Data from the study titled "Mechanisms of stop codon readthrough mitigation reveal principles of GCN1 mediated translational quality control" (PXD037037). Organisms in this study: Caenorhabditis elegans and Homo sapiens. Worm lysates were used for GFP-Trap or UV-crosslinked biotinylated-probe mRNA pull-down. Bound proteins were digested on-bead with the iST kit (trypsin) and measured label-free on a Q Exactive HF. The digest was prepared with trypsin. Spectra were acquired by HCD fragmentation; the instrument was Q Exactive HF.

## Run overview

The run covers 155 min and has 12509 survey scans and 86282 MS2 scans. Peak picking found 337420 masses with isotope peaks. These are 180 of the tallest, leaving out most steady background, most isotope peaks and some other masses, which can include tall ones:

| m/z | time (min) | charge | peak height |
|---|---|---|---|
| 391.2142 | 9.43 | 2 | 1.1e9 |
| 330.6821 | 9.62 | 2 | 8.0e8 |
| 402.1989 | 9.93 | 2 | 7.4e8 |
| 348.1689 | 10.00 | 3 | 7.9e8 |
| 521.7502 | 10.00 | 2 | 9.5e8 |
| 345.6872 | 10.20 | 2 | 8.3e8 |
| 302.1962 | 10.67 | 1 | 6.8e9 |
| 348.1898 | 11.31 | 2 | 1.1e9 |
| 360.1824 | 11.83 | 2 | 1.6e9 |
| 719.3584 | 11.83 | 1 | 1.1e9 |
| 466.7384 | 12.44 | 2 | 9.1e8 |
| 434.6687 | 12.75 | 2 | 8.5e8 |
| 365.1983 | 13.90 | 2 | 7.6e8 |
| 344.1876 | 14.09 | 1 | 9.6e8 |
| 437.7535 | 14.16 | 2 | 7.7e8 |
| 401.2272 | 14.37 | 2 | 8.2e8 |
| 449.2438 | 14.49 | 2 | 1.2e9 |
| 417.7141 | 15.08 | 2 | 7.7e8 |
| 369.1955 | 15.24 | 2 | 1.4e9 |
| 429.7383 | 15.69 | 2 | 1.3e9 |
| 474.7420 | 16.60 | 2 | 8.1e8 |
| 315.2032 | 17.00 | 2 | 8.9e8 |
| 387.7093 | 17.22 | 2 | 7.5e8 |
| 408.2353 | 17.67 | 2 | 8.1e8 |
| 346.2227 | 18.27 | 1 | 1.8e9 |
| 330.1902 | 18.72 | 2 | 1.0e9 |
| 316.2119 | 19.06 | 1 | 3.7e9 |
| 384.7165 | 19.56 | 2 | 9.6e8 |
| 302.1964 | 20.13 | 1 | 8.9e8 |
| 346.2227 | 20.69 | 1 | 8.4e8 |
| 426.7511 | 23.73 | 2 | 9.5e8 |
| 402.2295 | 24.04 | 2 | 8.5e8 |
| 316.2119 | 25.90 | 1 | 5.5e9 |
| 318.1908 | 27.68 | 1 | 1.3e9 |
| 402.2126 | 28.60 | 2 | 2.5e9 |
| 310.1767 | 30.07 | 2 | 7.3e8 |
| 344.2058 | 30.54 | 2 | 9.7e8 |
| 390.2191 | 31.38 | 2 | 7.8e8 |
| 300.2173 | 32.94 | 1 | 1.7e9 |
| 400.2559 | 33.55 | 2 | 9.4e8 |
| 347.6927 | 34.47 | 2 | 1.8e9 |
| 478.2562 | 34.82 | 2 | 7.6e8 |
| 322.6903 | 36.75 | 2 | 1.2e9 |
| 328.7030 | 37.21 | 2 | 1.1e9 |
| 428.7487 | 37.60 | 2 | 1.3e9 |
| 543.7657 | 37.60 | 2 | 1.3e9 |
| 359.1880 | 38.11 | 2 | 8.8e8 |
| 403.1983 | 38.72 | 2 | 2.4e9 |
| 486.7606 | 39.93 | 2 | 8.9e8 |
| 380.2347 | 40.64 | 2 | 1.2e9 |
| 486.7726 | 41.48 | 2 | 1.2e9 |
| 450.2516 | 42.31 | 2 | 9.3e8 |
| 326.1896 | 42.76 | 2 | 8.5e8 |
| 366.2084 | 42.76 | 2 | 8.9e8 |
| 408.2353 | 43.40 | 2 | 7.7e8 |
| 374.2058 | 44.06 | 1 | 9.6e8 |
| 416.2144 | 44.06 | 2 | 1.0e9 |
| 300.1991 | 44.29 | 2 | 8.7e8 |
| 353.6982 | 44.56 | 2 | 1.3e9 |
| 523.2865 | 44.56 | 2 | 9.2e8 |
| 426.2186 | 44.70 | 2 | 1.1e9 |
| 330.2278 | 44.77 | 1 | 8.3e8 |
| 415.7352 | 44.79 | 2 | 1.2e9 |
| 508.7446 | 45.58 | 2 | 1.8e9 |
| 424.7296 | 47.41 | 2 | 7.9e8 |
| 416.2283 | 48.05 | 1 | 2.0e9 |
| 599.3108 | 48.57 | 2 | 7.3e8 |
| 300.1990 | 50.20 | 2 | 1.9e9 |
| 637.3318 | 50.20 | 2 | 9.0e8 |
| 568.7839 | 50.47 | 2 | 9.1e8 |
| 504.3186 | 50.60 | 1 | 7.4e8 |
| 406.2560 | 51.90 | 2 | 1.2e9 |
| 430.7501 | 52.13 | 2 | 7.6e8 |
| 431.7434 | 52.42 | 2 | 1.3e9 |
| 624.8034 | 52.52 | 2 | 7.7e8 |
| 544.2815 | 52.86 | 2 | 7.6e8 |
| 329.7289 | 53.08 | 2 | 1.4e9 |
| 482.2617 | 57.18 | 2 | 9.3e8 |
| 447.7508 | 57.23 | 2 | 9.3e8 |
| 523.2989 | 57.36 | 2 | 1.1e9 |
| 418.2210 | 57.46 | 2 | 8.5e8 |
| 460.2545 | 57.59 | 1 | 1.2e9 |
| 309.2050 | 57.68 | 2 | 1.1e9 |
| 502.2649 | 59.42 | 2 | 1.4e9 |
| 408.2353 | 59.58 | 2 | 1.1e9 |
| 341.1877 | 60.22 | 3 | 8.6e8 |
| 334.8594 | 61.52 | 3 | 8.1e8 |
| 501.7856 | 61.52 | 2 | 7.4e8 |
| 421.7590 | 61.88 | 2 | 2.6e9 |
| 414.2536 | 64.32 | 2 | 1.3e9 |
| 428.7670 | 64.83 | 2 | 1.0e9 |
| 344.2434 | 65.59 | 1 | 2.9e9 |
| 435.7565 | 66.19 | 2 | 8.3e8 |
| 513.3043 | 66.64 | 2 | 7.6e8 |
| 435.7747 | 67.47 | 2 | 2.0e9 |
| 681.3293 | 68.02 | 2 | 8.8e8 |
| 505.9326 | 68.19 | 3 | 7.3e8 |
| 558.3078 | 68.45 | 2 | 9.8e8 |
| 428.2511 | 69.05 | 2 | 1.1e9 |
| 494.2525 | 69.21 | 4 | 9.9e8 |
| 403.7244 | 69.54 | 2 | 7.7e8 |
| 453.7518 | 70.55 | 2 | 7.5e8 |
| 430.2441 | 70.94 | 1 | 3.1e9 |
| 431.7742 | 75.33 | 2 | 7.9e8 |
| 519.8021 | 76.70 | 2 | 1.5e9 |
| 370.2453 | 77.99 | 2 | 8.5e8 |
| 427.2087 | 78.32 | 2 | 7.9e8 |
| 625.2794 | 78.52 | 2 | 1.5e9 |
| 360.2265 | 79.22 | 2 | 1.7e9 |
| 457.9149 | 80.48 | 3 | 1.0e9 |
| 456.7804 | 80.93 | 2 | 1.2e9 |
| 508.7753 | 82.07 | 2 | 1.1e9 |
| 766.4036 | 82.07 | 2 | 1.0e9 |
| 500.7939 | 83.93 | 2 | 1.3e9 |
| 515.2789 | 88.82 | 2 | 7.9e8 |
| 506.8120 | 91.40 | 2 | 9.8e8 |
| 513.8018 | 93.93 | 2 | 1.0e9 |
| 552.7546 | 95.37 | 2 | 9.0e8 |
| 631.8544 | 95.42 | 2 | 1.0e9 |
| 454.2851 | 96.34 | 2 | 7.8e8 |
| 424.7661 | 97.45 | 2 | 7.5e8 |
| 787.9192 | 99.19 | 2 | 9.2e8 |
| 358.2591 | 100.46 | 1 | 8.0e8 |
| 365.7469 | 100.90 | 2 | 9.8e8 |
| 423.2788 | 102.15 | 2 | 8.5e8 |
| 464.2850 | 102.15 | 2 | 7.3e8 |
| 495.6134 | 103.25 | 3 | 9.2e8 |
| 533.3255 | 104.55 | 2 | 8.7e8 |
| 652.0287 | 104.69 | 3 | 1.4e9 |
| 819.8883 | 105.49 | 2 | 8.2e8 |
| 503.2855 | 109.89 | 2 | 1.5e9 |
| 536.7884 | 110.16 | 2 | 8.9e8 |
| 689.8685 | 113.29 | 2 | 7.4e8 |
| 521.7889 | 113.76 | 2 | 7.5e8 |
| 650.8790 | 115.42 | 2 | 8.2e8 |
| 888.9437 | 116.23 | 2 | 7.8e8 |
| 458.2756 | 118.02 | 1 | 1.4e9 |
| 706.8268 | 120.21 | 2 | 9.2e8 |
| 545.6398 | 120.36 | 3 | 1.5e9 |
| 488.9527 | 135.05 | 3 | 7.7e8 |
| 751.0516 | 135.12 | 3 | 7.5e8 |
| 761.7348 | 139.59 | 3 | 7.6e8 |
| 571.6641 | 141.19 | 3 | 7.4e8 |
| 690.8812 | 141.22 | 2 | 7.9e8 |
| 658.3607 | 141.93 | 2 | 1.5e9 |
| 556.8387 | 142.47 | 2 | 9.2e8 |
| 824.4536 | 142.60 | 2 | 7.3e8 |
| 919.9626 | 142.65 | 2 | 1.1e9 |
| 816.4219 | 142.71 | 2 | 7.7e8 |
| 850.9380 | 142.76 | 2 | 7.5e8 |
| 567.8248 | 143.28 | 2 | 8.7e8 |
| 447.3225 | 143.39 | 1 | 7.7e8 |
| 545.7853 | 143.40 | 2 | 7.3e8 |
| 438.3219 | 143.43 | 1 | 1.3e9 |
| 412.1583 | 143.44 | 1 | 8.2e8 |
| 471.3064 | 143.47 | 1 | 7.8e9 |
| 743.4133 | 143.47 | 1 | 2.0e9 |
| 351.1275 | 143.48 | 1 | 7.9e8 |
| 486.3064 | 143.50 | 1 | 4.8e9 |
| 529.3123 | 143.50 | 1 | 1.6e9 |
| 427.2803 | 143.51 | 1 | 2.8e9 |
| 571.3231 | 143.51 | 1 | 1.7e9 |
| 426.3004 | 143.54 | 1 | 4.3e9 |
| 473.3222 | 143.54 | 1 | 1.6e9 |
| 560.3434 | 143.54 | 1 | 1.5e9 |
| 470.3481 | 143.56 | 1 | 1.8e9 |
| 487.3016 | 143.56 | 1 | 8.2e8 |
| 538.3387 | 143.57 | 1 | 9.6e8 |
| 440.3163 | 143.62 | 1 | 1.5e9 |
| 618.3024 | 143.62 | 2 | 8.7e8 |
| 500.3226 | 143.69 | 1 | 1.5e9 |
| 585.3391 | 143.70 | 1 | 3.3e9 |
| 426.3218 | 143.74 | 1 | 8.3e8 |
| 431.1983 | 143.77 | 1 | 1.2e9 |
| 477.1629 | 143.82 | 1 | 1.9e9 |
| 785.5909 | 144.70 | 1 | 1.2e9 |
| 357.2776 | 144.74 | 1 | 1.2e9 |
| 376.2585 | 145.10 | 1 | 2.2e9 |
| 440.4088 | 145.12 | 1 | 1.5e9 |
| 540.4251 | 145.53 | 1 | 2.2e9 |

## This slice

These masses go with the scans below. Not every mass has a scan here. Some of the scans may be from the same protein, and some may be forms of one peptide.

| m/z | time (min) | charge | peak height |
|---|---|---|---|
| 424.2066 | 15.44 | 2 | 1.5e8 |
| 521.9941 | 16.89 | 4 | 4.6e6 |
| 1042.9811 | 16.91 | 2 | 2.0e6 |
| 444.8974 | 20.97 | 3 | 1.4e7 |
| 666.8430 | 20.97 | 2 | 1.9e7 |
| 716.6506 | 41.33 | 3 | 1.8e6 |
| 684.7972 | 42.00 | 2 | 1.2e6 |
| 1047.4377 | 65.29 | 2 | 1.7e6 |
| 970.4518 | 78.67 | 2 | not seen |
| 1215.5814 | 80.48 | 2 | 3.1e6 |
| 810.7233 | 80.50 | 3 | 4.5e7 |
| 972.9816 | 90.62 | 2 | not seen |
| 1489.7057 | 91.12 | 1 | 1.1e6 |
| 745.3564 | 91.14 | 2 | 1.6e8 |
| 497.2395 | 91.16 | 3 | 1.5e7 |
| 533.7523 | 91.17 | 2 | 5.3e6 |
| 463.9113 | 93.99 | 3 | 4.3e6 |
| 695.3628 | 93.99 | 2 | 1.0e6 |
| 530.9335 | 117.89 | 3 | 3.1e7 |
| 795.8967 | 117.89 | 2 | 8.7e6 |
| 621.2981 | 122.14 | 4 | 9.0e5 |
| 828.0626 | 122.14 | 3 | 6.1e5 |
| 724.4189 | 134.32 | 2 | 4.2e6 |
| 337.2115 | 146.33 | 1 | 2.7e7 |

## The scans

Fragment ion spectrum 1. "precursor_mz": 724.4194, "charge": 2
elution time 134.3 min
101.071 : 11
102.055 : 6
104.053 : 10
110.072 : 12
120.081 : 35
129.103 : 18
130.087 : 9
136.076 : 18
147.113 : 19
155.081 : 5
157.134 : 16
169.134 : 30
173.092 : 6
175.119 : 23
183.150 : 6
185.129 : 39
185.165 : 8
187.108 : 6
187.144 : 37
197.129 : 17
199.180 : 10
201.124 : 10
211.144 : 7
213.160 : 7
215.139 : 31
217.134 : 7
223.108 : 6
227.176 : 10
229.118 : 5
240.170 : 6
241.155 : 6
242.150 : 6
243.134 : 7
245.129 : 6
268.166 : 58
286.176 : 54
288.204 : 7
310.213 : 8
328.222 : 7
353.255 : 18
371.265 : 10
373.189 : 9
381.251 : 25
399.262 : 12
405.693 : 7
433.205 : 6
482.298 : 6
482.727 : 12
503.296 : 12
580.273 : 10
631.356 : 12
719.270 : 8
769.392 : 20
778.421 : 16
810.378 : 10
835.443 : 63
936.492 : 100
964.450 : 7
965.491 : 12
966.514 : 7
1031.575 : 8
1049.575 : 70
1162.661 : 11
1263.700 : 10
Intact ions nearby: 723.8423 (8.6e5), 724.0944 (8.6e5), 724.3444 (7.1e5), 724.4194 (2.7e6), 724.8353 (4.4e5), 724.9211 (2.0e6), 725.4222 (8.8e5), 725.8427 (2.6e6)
Annotation: 175.119 = y1 | 288.204 = y2 | 503.296 = y4 | 631.356 = y5 | 778.421 = y6 | 835.443 = y7 | 936.492 = y8 | 1049.575 = y9 | 1162.661 = y10 | 1263.700 = y11 | 185.129 = b2 | 286.176 = b3 | 399.262 = b4 | 268.166 = b3-H2O | 381.251 = b4-H2O | 157.134 = a2 | 371.265 = a4 | 155.081 = AT-H2O internal | 173.092 = AT internal | 187.144 = TI-CO internal | 197.129 = TI-H2O internal | 199.180 = IL-CO internal | 215.139 = TI internal | 227.176 = IL internal | 242.150 = QI internal | 310.213 = TIL-H2O internal | 328.222 = TIL internal | 101.071 = immonium Q | 120.081 = immonium F
Top hit: LATILTGFQSQIR (99%)
Protein: Myosin-4 (unc-54, P02566)

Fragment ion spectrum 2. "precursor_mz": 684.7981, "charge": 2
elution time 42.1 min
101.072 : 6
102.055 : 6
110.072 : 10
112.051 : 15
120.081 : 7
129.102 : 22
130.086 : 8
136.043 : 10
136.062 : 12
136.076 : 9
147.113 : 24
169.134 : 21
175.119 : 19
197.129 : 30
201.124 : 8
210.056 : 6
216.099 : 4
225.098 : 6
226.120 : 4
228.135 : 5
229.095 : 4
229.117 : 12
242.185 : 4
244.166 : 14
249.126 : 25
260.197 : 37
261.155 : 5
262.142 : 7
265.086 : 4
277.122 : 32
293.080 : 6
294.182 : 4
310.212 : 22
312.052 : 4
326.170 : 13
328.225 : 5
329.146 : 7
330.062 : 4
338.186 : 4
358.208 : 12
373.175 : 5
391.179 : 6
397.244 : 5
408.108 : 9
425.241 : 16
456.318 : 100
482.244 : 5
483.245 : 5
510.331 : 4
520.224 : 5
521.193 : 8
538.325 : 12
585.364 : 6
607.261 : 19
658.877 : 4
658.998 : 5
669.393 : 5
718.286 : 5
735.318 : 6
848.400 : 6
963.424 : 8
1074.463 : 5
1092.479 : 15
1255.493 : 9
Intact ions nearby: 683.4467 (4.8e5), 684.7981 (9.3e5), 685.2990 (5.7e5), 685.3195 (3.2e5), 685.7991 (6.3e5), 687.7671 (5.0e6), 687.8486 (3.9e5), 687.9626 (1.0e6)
Annotation: 147.113 = y1 | 262.142 = y2 | 391.179 = y3 | 520.224 = y4 | 607.261 = y5 | 735.318 = y6 | 848.400 = y7 | 963.424 = y8 | 1092.479 = y9 | 1255.493 = y10 | 277.122 = b2 | 521.193 = b4 | 129.102 = y1-H2O | 130.086 = y1-NH3 | 373.175 = y3-H2O | 718.286 = y6-NH3 | 1074.463 = y9-H2O | 249.126 = a2 | 408.108 = M[+31.9898]ED internal | 101.072 = immonium Q | 102.055 = immonium E
Top hit: LM[+31.9898]EDLQSEEDK (90%)
Protein: Myosin-4 (unc-54, P02566)

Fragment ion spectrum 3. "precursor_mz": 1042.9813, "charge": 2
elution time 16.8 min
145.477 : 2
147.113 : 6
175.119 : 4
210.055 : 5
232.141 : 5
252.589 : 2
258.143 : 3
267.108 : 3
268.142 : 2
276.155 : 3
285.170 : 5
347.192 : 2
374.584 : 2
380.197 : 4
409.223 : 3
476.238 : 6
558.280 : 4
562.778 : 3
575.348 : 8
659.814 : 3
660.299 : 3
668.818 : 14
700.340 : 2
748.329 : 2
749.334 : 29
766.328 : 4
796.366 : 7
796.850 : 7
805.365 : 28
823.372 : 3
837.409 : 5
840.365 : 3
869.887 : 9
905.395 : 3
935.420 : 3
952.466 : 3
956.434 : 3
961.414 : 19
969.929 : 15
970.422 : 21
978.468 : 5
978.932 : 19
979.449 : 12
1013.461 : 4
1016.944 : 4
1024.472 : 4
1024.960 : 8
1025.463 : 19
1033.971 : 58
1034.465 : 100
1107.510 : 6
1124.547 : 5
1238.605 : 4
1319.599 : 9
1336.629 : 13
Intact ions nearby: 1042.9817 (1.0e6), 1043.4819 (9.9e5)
Annotation: 147.113 = y1 | 276.155 = y2 | 347.192 = y3 | 476.238 = y4 | 749.334 = y7 | 961.414 = y9 | 285.170 = b2 | 1124.547 = b9 | 562.778 = b9^2 | 1336.629 = b11 | 668.818 = b11^2 | 805.365 = b14^2 | 869.887 = b15^2 | 969.929 = b17^2 | 258.143 = y2-H2O | 268.142 = b2-NH3 | 1319.599 = b11-NH3 | 659.814 = b11-H2O^2 | 660.299 = b11-NH3^2 | 796.366 = b14-H2O^2 | 796.850 = b14-NH3^2 | 1033.971 = parent-H2O^2 | 1034.465 = parent-NH3^2 | 970.422 = b17^2+i
Top hit: QRPREEQAEPDGTDEAEK (90%)
Protein: Myosin-4 (unc-54, P02566)

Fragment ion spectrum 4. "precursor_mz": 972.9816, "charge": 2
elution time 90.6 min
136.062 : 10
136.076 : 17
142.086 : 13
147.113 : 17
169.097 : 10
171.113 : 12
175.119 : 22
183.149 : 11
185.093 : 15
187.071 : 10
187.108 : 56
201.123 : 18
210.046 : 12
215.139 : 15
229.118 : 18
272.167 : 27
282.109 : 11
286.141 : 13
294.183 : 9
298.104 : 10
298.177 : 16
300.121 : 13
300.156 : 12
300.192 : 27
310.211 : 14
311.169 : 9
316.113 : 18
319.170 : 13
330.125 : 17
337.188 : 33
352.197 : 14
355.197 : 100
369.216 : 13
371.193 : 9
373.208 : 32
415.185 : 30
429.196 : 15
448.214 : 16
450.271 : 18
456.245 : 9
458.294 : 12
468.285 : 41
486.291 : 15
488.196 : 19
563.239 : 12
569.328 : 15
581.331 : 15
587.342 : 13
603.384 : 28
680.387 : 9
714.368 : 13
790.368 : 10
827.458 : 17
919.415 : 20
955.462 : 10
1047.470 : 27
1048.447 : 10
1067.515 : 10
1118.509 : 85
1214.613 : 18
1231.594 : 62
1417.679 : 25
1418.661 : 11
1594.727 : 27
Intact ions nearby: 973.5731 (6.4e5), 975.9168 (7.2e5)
Annotation: 175.119 = y1 | 319.170 = y3 | 448.214 = y4 | 563.239 = y5 | 790.368 = y7 | 919.415 = y8 | 1047.470 = y9 | 1118.509 = y10 | 1231.594 = y11 | 1417.679 = y12 | 229.118 = b2 | 286.141 = b3 | 415.185 = b4 | 714.368 = b6 | 827.458 = b7 | 201.123 = a2 | 298.104 = EGE-H2O internal | 300.156 = GEL internal | 316.113 = EGE internal | 429.196 = EGEL internal
Top hit: VEGELK[+58.0055]IAQENIDESGR (75%) or anything else (25%)
Protein: Myosin-4 (unc-54, P02566), if the peptide is right

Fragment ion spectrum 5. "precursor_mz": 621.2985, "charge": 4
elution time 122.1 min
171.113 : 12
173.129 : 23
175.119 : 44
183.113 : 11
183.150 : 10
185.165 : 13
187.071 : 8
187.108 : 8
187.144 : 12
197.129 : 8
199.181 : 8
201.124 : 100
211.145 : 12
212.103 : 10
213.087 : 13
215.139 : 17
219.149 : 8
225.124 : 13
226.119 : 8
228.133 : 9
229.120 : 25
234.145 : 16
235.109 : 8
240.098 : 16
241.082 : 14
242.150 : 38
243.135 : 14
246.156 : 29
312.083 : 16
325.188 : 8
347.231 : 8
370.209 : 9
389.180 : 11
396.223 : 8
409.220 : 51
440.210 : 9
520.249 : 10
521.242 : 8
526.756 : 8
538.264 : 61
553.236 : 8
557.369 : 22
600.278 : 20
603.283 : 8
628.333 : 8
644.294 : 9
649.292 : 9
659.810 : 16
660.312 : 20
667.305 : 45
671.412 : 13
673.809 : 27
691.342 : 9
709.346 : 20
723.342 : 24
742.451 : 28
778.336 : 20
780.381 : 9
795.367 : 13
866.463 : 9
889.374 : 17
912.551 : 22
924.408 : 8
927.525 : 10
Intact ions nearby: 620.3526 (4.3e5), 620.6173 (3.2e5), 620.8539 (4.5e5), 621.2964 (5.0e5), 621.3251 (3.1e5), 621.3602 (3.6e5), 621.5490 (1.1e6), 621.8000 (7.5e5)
Annotation: 175.119 = y1 | 246.156 = y2 | 409.220 = y3 | 538.264 = y4 | 667.305 = y5 | 795.367 = y6 | 924.408 = y7 | 242.150 = b2 | 370.209 = b3 | 526.756 = b8^2 | 600.278 = b9^2 | 673.809 = b10^2 | 723.342 = b11^2 | 520.249 = y4-H2O | 649.292 = y5-H2O | 778.336 = y6-NH3 | 389.180 = y6-H2O^2 | 225.124 = b2-NH3 | 215.139 = LE-CO internal | 235.109 = YA internal | 243.135 = LE internal
Top hit: LQQFFNHHM[+15.9949]FVLEQEEYAR (99%)
Protein: Myosin-4 (unc-54, P02566) (or a close relative)

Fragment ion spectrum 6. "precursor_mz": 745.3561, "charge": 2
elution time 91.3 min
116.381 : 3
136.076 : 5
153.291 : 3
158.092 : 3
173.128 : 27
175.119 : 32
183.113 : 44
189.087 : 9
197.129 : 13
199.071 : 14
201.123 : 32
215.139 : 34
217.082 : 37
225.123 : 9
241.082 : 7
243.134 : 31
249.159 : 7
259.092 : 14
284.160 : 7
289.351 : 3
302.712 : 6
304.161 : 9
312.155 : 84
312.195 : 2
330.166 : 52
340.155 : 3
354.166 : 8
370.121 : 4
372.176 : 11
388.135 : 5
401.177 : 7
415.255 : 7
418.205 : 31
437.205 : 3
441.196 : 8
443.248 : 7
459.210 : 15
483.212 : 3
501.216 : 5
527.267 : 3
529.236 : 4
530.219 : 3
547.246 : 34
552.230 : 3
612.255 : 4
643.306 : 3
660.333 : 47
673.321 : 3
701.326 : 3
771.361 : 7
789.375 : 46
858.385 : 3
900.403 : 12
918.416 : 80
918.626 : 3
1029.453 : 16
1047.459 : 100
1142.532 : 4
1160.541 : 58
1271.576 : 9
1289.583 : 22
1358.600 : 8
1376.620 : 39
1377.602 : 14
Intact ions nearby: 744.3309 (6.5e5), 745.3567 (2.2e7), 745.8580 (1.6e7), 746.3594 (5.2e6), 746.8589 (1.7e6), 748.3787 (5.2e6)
Annotation: 175.119 = y1 | 304.161 = y2 | 418.205 = y3 | 547.246 = y4 | 660.333 = y5 | 789.375 = y6 | 918.416 = y7 | 1047.459 = y8 | 1160.541 = y9 | 1289.583 = y10 | 1376.620 = y11 | 201.123 = b2 | 330.166 = b3 | 443.248 = b4 | 158.092 = y1-NH3 | 401.177 = y3-NH3 | 529.236 = y4-H2O | 530.219 = y4-NH3 | 643.306 = y5-NH3 | 771.361 = y6-H2O | 900.403 = y7-H2O | 1029.453 = y8-H2O | 1142.532 = y9-H2O | 1271.576 = y10-H2O | 1358.600 = y11-H2O | 183.113 = b2-H2O | 312.155 = b3-H2O | 173.128 = a2 | 415.255 = a4 | 189.087 = SE-CO internal | 199.071 = SE-H2O internal | 215.139 = EL-CO internal | 217.082 = SE internal | 225.123 = EL-H2O internal | 241.082 = EE-H2O internal | 243.134 = EL internal | 259.092 = EE internal | 354.166 = ELE-H2O internal | 370.121 = EEE-H2O internal | 372.176 = ELE internal | 388.135 = EEE internal | 459.210 = SELE internal | 501.216 = ELEE internal
Top hit: ISELEEELENER (99%)
Protein: Myosin-4 (unc-54, P02566)

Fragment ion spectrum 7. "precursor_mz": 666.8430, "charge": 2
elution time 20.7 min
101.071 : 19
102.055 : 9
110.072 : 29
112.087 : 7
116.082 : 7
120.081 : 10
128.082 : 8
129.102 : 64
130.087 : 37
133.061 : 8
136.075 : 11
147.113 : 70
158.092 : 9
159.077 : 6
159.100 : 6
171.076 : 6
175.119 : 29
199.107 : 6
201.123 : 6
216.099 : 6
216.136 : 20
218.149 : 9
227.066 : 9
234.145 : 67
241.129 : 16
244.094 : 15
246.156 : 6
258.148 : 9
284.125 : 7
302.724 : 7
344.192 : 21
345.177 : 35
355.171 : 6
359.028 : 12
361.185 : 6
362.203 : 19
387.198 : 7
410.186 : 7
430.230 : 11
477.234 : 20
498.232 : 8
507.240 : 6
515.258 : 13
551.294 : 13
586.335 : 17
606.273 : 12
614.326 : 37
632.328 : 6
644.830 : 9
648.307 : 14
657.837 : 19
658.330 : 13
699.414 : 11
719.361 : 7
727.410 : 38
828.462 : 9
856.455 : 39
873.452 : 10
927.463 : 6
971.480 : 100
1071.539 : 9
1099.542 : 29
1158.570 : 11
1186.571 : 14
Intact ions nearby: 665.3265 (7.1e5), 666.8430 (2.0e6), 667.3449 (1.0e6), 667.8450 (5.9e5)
Annotation: 147.113 = y1 | 234.145 = y2 | 362.203 = y3 | 477.234 = y4 | 606.273 = y5 | 719.361 = y6 | 387.198 = b3 | 515.258 = b4 | 614.326 = b5 | 727.410 = b6 | 856.455 = b7 | 971.480 = b8 | 1099.542 = b9 | 1186.571 = b10 | 129.102 = y1-H2O | 130.087 = y1-NH3 | 216.136 = y2-H2O | 344.192 = y3-H2O | 345.177 = y3-NH3 | 241.129 = b2-NH3 | 498.232 = b4-NH3 | 586.335 = a5 | 699.414 = a6 | 828.462 = a7 | 1071.539 = a9 | 1158.570 = a10 | 657.837 = parent-H2O^2 | 658.330 = parent-NH3^2 | 216.099 = QS internal | 244.094 = DQ internal | 101.071 = immonium Q | 102.055 = immonium E | 112.087 = immonium R-NH3
Top hit: TREQVLEDQSK (99%)
Protein: Myosin-4 (unc-54, P02566)

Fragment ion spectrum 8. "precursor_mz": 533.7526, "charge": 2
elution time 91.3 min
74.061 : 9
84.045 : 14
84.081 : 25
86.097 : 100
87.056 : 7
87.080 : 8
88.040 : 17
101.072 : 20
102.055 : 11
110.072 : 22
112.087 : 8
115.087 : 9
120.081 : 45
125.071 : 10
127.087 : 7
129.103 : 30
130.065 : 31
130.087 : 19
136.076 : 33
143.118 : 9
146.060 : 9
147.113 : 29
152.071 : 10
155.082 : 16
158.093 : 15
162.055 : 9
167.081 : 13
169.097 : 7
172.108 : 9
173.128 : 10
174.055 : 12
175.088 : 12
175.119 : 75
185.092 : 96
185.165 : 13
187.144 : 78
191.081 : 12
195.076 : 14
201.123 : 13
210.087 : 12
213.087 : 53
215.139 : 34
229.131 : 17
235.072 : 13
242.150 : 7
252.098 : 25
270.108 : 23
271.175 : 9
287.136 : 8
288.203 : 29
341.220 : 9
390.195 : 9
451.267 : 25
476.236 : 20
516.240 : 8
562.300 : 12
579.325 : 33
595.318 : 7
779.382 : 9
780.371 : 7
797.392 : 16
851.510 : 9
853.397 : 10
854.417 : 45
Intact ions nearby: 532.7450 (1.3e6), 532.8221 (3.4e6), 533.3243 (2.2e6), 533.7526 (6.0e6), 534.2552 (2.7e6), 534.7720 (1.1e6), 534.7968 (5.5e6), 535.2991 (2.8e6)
Annotation: 175.119 = y1 | 288.203 = y2 | 451.267 = y3 | 579.325 = y4 | 797.392 = y5 | 854.417 = y6 | 476.236 = y7^2 | 213.087 = b2 | 270.108 = b3 | 158.093 = y1-NH3 | 271.175 = y2-NH3 | 562.300 = y4-NH3 | 780.371 = y5-NH3 | 195.076 = b2-H2O | 252.098 = b3-H2O | 88.040 = a1 | 185.092 = a2 | 127.087 = PG-CO internal | 155.082 = PG internal | 84.045 = immonium Q-NH3 | 86.097 = immonium L/I | 101.072 = immonium Q | 112.087 = immonium R-NH3 | 136.076 = immonium Y
Top hit: DPGW[+31.9898]QYLR (90%)
Protein: Myosin-4 (unc-54, P02566)

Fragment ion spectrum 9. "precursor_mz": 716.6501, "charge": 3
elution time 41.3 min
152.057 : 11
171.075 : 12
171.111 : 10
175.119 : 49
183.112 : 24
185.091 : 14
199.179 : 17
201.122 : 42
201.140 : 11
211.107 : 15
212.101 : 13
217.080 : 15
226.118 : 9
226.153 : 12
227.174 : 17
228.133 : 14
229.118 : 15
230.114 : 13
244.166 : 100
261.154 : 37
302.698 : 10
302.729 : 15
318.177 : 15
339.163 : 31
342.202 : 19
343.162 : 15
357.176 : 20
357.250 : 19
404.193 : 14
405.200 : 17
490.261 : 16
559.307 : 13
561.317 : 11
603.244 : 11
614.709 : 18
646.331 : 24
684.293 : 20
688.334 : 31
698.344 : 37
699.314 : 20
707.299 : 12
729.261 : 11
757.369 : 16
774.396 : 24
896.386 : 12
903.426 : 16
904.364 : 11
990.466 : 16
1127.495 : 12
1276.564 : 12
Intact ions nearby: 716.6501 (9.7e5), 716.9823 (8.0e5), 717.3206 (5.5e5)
Annotation: 244.166 = y2 | 357.250 = y3 | 559.307 = y5 | 646.331 = y6 | 774.396 = y7 | 903.426 = y8 | 990.466 = y9 | 1276.564 = y12 | 896.386 = y17^2 | 229.118 = b2 | 357.176 = b3 | 226.153 = y2-H2O | 228.133 = y4-NH3^2 | 757.369 = y7-NH3 | 211.107 = b2-H2O | 339.163 = b3-H2O | 201.122 = a2 | 212.101 = QT-H2O internal | 217.080 = SE internal | 230.114 = QT internal
Top hit: EVQTGNQDDGNSEQSSDLPK (99%)
Protein: FK506-binding protein 5-like (CELE_F56D5.6, Q20881)

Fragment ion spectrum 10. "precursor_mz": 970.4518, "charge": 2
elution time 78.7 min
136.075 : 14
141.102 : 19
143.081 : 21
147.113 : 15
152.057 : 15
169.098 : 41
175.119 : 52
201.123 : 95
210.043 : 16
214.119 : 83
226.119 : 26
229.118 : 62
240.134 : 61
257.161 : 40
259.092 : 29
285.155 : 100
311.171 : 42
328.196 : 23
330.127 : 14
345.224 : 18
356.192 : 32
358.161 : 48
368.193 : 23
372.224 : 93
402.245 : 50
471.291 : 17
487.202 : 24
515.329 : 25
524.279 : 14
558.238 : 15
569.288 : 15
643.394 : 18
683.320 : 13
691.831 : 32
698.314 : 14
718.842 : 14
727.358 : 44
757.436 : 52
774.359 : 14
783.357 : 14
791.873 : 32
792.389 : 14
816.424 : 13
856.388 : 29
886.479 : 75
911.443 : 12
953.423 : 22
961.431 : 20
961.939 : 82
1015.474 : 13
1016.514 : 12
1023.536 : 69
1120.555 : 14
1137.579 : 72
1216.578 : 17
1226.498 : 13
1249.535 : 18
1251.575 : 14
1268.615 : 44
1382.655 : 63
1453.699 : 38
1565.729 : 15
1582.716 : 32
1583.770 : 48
Annotation: 175.119 = y1 | 345.224 = y3 | 402.245 = y4 | 515.329 = y5 | 643.394 = y6 | 757.436 = y7 | 886.479 = y8 | 1023.536 = y9 | 1137.579 = y10 | 569.288 = y10^2 | 1268.615 = y11 | 1382.655 = y12 | 691.831 = y12^2 | 1453.699 = y13 | 727.358 = y13^2 | 1582.716 = y14 | 791.873 = y14^2 | 856.388 = y15^2 | 229.118 = b2 | 358.161 = b3 | 487.202 = b4 | 558.238 = b5 | 328.196 = y3-NH3 | 1120.555 = y10-NH3 | 1251.575 = y11-NH3 | 683.320 = y12-NH3^2 | 718.842 = y13-NH3^2 | 1565.729 = y14-NH3 | 783.357 = y14-NH3^2 | 201.123 = a2 | 961.431 = parent-H2O^2 | 961.939 = parent-NH3^2 | 259.092 = EE internal | 330.127 = EEA internal | 356.192 = NQL internal
Top hit: DLEEANMNHENQLGGLR (99%)
Protein: Myosin-4 (unc-54, P02566)

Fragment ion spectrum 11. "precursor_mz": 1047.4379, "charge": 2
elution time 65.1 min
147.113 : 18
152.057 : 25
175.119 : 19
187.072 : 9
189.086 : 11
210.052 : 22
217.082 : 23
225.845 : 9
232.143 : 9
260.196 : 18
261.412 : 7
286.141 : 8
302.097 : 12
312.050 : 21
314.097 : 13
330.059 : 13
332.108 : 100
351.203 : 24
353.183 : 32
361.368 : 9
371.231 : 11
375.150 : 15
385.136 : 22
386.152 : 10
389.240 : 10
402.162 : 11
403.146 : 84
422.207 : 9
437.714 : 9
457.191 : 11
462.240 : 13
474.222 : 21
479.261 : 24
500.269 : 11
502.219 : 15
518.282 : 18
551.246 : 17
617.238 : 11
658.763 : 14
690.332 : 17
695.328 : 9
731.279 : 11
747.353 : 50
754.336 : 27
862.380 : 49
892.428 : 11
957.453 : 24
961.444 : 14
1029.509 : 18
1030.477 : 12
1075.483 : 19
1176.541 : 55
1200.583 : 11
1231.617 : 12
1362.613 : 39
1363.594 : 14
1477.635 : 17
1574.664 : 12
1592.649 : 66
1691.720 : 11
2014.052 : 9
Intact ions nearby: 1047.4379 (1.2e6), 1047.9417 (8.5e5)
Annotation: 147.113 = y1 | 260.196 = y2 | 389.240 = y3 | 518.282 = y4 | 690.332 = y6 | 747.353 = y7 | 862.380 = y8 | 961.444 = y9 | 1075.483 = y10 | 1176.541 = y11 | 1362.613 = y13 | 1477.635 = y14 | 1592.649 = y15 | 1691.720 = y16 | 217.082 = b2 | 332.108 = b3 | 403.146 = b4 | 502.219 = b5 | 617.238 = b6 | 371.231 = y3-H2O | 500.269 = y4-H2O | 1574.664 = y15-H2O | 314.097 = b3-H2O | 385.136 = b4-H2O | 189.086 = a2 | 375.150 = a4 | 474.222 = a5 | 187.072 = DA internal | 286.141 = DAV internal | 302.097 = DDA internal | 402.162 = GETN internal
Top hit: TDDAVDDGETNVDGGDEELK (99%)
Protein: FK506-binding protein 5-like (CELE_F56D5.6, Q20881)

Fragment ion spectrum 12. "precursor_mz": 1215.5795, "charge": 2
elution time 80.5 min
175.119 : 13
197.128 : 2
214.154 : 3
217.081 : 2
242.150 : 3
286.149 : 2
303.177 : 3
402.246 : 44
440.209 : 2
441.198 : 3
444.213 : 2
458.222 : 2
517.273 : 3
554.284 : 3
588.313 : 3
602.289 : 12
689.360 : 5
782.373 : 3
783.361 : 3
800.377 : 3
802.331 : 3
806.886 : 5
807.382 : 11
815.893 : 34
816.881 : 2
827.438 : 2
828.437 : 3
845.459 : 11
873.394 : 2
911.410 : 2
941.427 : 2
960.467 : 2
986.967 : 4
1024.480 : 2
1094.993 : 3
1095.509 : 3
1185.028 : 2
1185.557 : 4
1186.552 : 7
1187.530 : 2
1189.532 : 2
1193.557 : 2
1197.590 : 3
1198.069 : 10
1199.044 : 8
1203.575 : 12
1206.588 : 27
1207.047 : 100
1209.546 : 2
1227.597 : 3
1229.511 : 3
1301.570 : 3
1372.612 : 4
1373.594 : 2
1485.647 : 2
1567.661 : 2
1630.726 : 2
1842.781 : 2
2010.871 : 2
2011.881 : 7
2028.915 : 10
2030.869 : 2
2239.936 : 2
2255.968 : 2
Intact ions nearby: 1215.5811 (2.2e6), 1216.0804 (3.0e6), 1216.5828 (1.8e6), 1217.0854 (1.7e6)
Annotation: 175.119 = y1 | 303.177 = y2 | 402.246 = y3 | 517.273 = y4 | 588.313 = y5 | 689.360 = y6 | 845.459 = y7 | 1203.575 = y10 | 602.289 = y10^2 | 815.893 = y14^2 | 873.394 = y15^2 | 986.967 = y17^2 | 1094.993 = y19^2 | 242.150 = b2 | 458.222 = b4 | 800.377 = b7 | 1227.597 = b11 | 2028.915 = b18 | 286.149 = y2-NH3 | 827.438 = y7-H2O | 828.437 = y7-NH3 | 1185.557 = y10-H2O | 1186.552 = y10-NH3 | 1301.570 = y11-NH3 | 1372.612 = y12-NH3 | 806.886 = y14-H2O^2 | 807.382 = y14-NH3^2 | 440.209 = b4-H2O | 441.198 = b4-NH3 | 554.284 = b5-NH3 | 782.373 = b7-H2O | 783.361 = b7-NH3 | 911.410 = b8-NH3 | 1024.480 = b9-NH3 | 2010.871 = b18-H2O | 2011.881 = b18-NH3 | 214.154 = a2 | 1206.588 = parent-H2O^2 | 1207.047 = parent-NH3^2 | 217.081 = SE internal
Top hit: QLSELNDQLADNEDRTADVQR (99%)
Protein: Myosin-4 (unc-54, P02566)

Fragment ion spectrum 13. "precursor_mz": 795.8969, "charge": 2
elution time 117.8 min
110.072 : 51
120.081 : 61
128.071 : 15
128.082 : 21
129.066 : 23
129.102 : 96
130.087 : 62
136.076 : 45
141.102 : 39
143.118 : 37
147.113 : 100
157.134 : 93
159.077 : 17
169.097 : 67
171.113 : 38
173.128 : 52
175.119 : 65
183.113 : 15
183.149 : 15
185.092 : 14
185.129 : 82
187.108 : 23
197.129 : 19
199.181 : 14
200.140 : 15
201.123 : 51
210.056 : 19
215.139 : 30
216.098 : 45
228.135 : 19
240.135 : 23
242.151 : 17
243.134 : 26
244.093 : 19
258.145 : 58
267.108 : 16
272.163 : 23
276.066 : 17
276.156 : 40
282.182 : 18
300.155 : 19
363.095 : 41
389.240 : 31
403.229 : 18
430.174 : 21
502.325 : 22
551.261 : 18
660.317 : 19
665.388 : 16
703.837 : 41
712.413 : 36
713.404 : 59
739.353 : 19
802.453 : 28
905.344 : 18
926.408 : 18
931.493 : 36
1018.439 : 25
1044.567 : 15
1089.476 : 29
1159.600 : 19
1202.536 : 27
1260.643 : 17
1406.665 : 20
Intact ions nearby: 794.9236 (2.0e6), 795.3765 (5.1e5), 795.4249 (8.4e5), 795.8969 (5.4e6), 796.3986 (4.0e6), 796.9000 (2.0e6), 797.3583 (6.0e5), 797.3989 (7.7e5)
Annotation: 147.113 = y1 | 276.156 = y2 | 389.240 = y3 | 502.325 = y4 | 665.388 = y5 | 802.453 = y6 | 931.493 = y7 | 1044.567 = y8 | 1159.600 = y9 | 660.317 = y10^2 | 1406.665 = y11 | 703.837 = y11^2 | 739.353 = y12^2 | 185.129 = b2 | 272.163 = b3 | 926.408 = b8 | 1089.476 = b9 | 1202.536 = b10 | 129.102 = y1-H2O | 130.087 = y1-NH3 | 258.145 = y2-H2O | 157.134 = a2 | 159.077 = AS internal | 215.139 = IE-CO internal | 243.134 = IE internal | 267.108 = EH internal | 276.066 = C[+57.0215]D internal | 363.095 = SC[+57.0215]D internal | 430.174 = EHY internal | 110.072 = immonium H | 136.076 = immonium Y
Top hit: LASC[+57.0215]DIEHYLLEK (99%)
Protein: Myosin-4 (unc-54, P02566) (or a close relative)

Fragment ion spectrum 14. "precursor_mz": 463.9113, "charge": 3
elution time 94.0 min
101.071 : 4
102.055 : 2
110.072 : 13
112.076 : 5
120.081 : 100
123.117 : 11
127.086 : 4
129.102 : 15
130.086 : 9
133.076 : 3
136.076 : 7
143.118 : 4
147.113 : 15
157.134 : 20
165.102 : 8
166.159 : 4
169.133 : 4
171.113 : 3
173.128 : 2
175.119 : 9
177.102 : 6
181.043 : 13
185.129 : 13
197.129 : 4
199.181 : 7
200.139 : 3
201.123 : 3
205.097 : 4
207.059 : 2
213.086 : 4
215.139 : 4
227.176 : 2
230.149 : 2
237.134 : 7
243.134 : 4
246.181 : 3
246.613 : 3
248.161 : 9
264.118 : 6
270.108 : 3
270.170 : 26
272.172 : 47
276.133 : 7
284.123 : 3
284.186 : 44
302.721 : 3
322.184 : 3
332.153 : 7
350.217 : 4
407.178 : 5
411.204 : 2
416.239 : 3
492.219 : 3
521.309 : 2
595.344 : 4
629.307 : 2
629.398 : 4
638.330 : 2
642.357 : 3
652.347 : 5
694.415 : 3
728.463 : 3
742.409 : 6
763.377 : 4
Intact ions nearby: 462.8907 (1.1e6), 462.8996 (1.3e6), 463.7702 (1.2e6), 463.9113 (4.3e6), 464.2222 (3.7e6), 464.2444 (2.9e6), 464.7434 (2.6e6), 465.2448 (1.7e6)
Annotation: 147.113 = y1 | 248.161 = y2 | 595.344 = y5 | 694.415 = y6 | 416.239 = y7^2 | 205.097 = b2 | 129.102 = y1-H2O | 130.086 = y1-NH3 | 230.149 = y2-H2O | 177.102 = a2 | 270.108 = GPD internal | 284.123 = PDA internal | 492.219 = PDAAH internal | 110.072 = immonium H | 120.081 = immonium F
Top hit: FGPDAAHVFTVTK (99%)
Protein: Beta,beta-carotene 9',10'-oxygenase (bcmo-2, Q9TXT9)

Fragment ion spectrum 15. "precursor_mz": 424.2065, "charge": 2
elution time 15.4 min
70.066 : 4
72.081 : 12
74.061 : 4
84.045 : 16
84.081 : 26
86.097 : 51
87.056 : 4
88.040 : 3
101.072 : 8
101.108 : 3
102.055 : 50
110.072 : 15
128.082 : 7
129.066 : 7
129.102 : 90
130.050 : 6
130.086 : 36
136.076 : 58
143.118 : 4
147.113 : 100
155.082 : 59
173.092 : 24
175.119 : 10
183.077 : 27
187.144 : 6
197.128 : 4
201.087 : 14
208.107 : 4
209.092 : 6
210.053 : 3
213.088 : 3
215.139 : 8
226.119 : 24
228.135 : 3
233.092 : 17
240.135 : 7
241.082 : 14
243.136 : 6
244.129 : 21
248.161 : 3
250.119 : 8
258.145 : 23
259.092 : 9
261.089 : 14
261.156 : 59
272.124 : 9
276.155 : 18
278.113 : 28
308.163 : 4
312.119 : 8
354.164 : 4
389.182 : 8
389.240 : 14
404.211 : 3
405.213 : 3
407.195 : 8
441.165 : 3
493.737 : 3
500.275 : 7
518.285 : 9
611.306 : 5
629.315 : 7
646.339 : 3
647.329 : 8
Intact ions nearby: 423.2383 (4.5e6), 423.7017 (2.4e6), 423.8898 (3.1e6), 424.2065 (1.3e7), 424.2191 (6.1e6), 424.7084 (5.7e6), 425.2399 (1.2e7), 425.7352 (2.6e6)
Annotation: 147.113 = y1 | 276.155 = y2 | 389.240 = y3 | 518.285 = y4 | 647.329 = y5 | 201.087 = b2 | 129.102 = y1-H2O | 130.086 = y1-NH3 | 258.145 = y2-H2O | 500.275 = y4-H2O | 629.315 = y5-H2O | 183.077 = b2-H2O | 312.119 = b3-H2O | 441.165 = b4-H2O | 102.055 = a1 | 173.092 = a2 | 84.045 = immonium E-H2O | 84.081 = immonium K-NH3 | 86.097 = immonium L/I | 101.108 = immonium K
Top hit: EAEELEK (55%) or EAEEIEK (40%)
Protein: Myosin-4 (unc-54, P02566) (or a close relative)

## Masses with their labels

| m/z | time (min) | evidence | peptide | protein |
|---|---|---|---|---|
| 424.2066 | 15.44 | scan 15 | EAEELEK (I or L uncertain) | unc-54 (or a close relative) |
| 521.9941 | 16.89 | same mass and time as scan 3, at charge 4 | QRPREEQAEPDGTDEAEK | unc-54 |
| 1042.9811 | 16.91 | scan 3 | QRPREEQAEPDGTDEAEK | unc-54 |
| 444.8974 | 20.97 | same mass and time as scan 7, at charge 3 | TREQVLEDQSK | unc-54 |
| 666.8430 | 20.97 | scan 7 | TREQVLEDQSK | unc-54 |
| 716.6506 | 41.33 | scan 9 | EVQTGNQDDGNSEQSSDLPK | FK506-binding protein 5-like (Q20881) |
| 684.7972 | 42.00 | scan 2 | LM[+31.9898]EDLQSEEDK | unc-54 |
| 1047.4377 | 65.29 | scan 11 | TDDAVDDGETNVDGGDEELK | FK506-binding protein 5-like (Q20881) |
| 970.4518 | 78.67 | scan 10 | DLEEANMNHENQLGGLR | unc-54 |
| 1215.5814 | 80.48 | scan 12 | QLSELNDQLADNEDRTADVQR | unc-54 |
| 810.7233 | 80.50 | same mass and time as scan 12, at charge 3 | QLSELNDQLADNEDRTADVQR | unc-54 |
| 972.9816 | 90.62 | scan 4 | VEGELK[+58.0055]IAQENIDESGR (uncertain) | unc-54, if the peptide is right |
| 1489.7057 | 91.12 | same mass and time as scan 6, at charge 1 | ISELEEELENER | unc-54 |
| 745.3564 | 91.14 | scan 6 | ISELEEELENER | unc-54 |
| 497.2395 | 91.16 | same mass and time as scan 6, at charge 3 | ISELEEELENER | unc-54 |
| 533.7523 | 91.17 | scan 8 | DPGW[+31.9898]QYLR | unc-54 |
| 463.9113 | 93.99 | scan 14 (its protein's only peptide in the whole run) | FGPDAAHVFTVTK | bcmo-2 (rests on one peptide) |
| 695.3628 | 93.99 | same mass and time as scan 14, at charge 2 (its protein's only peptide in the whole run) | FGPDAAHVFTVTK | bcmo-2 (rests on one peptide) |
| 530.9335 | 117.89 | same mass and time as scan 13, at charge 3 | LASC[+57.0215]DIEHYLLEK | unc-54 (or a close relative) |
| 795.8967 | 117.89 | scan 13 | LASC[+57.0215]DIEHYLLEK | unc-54 (or a close relative) |
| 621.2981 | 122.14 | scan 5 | LQQFFNHHM[+15.9949]FVLEQEEYAR | unc-54 (or a close relative) |
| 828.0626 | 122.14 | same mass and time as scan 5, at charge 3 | LQQFFNHHM[+15.9949]FVLEQEEYAR | unc-54 (or a close relative) |
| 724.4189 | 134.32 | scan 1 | LATILTGFQSQIR | unc-54 |
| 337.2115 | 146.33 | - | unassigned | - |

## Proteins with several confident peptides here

- Scans 1, 2, 3, 5, 6, 7, 8, 10, 12, 13 and 15: 11 peptides of Myosin-4 (unc-54, P02566). These scans cover residues 6-13, 15-25, 256-268, 364-381, 484-502, 790-802, 854-860, 927-947, 1015-1025, 1124-1135 and 1186-1202 of its 1963 residues. 3 of the peptides could also come from a close relative. Scan 4 may belong here too.
- Scans 9 and 11: 2 peptides of FK506-binding protein 5-like (CELE_F56D5.6, Q20881). These scans cover residues 196-215 and 250-269 of its 449 residues.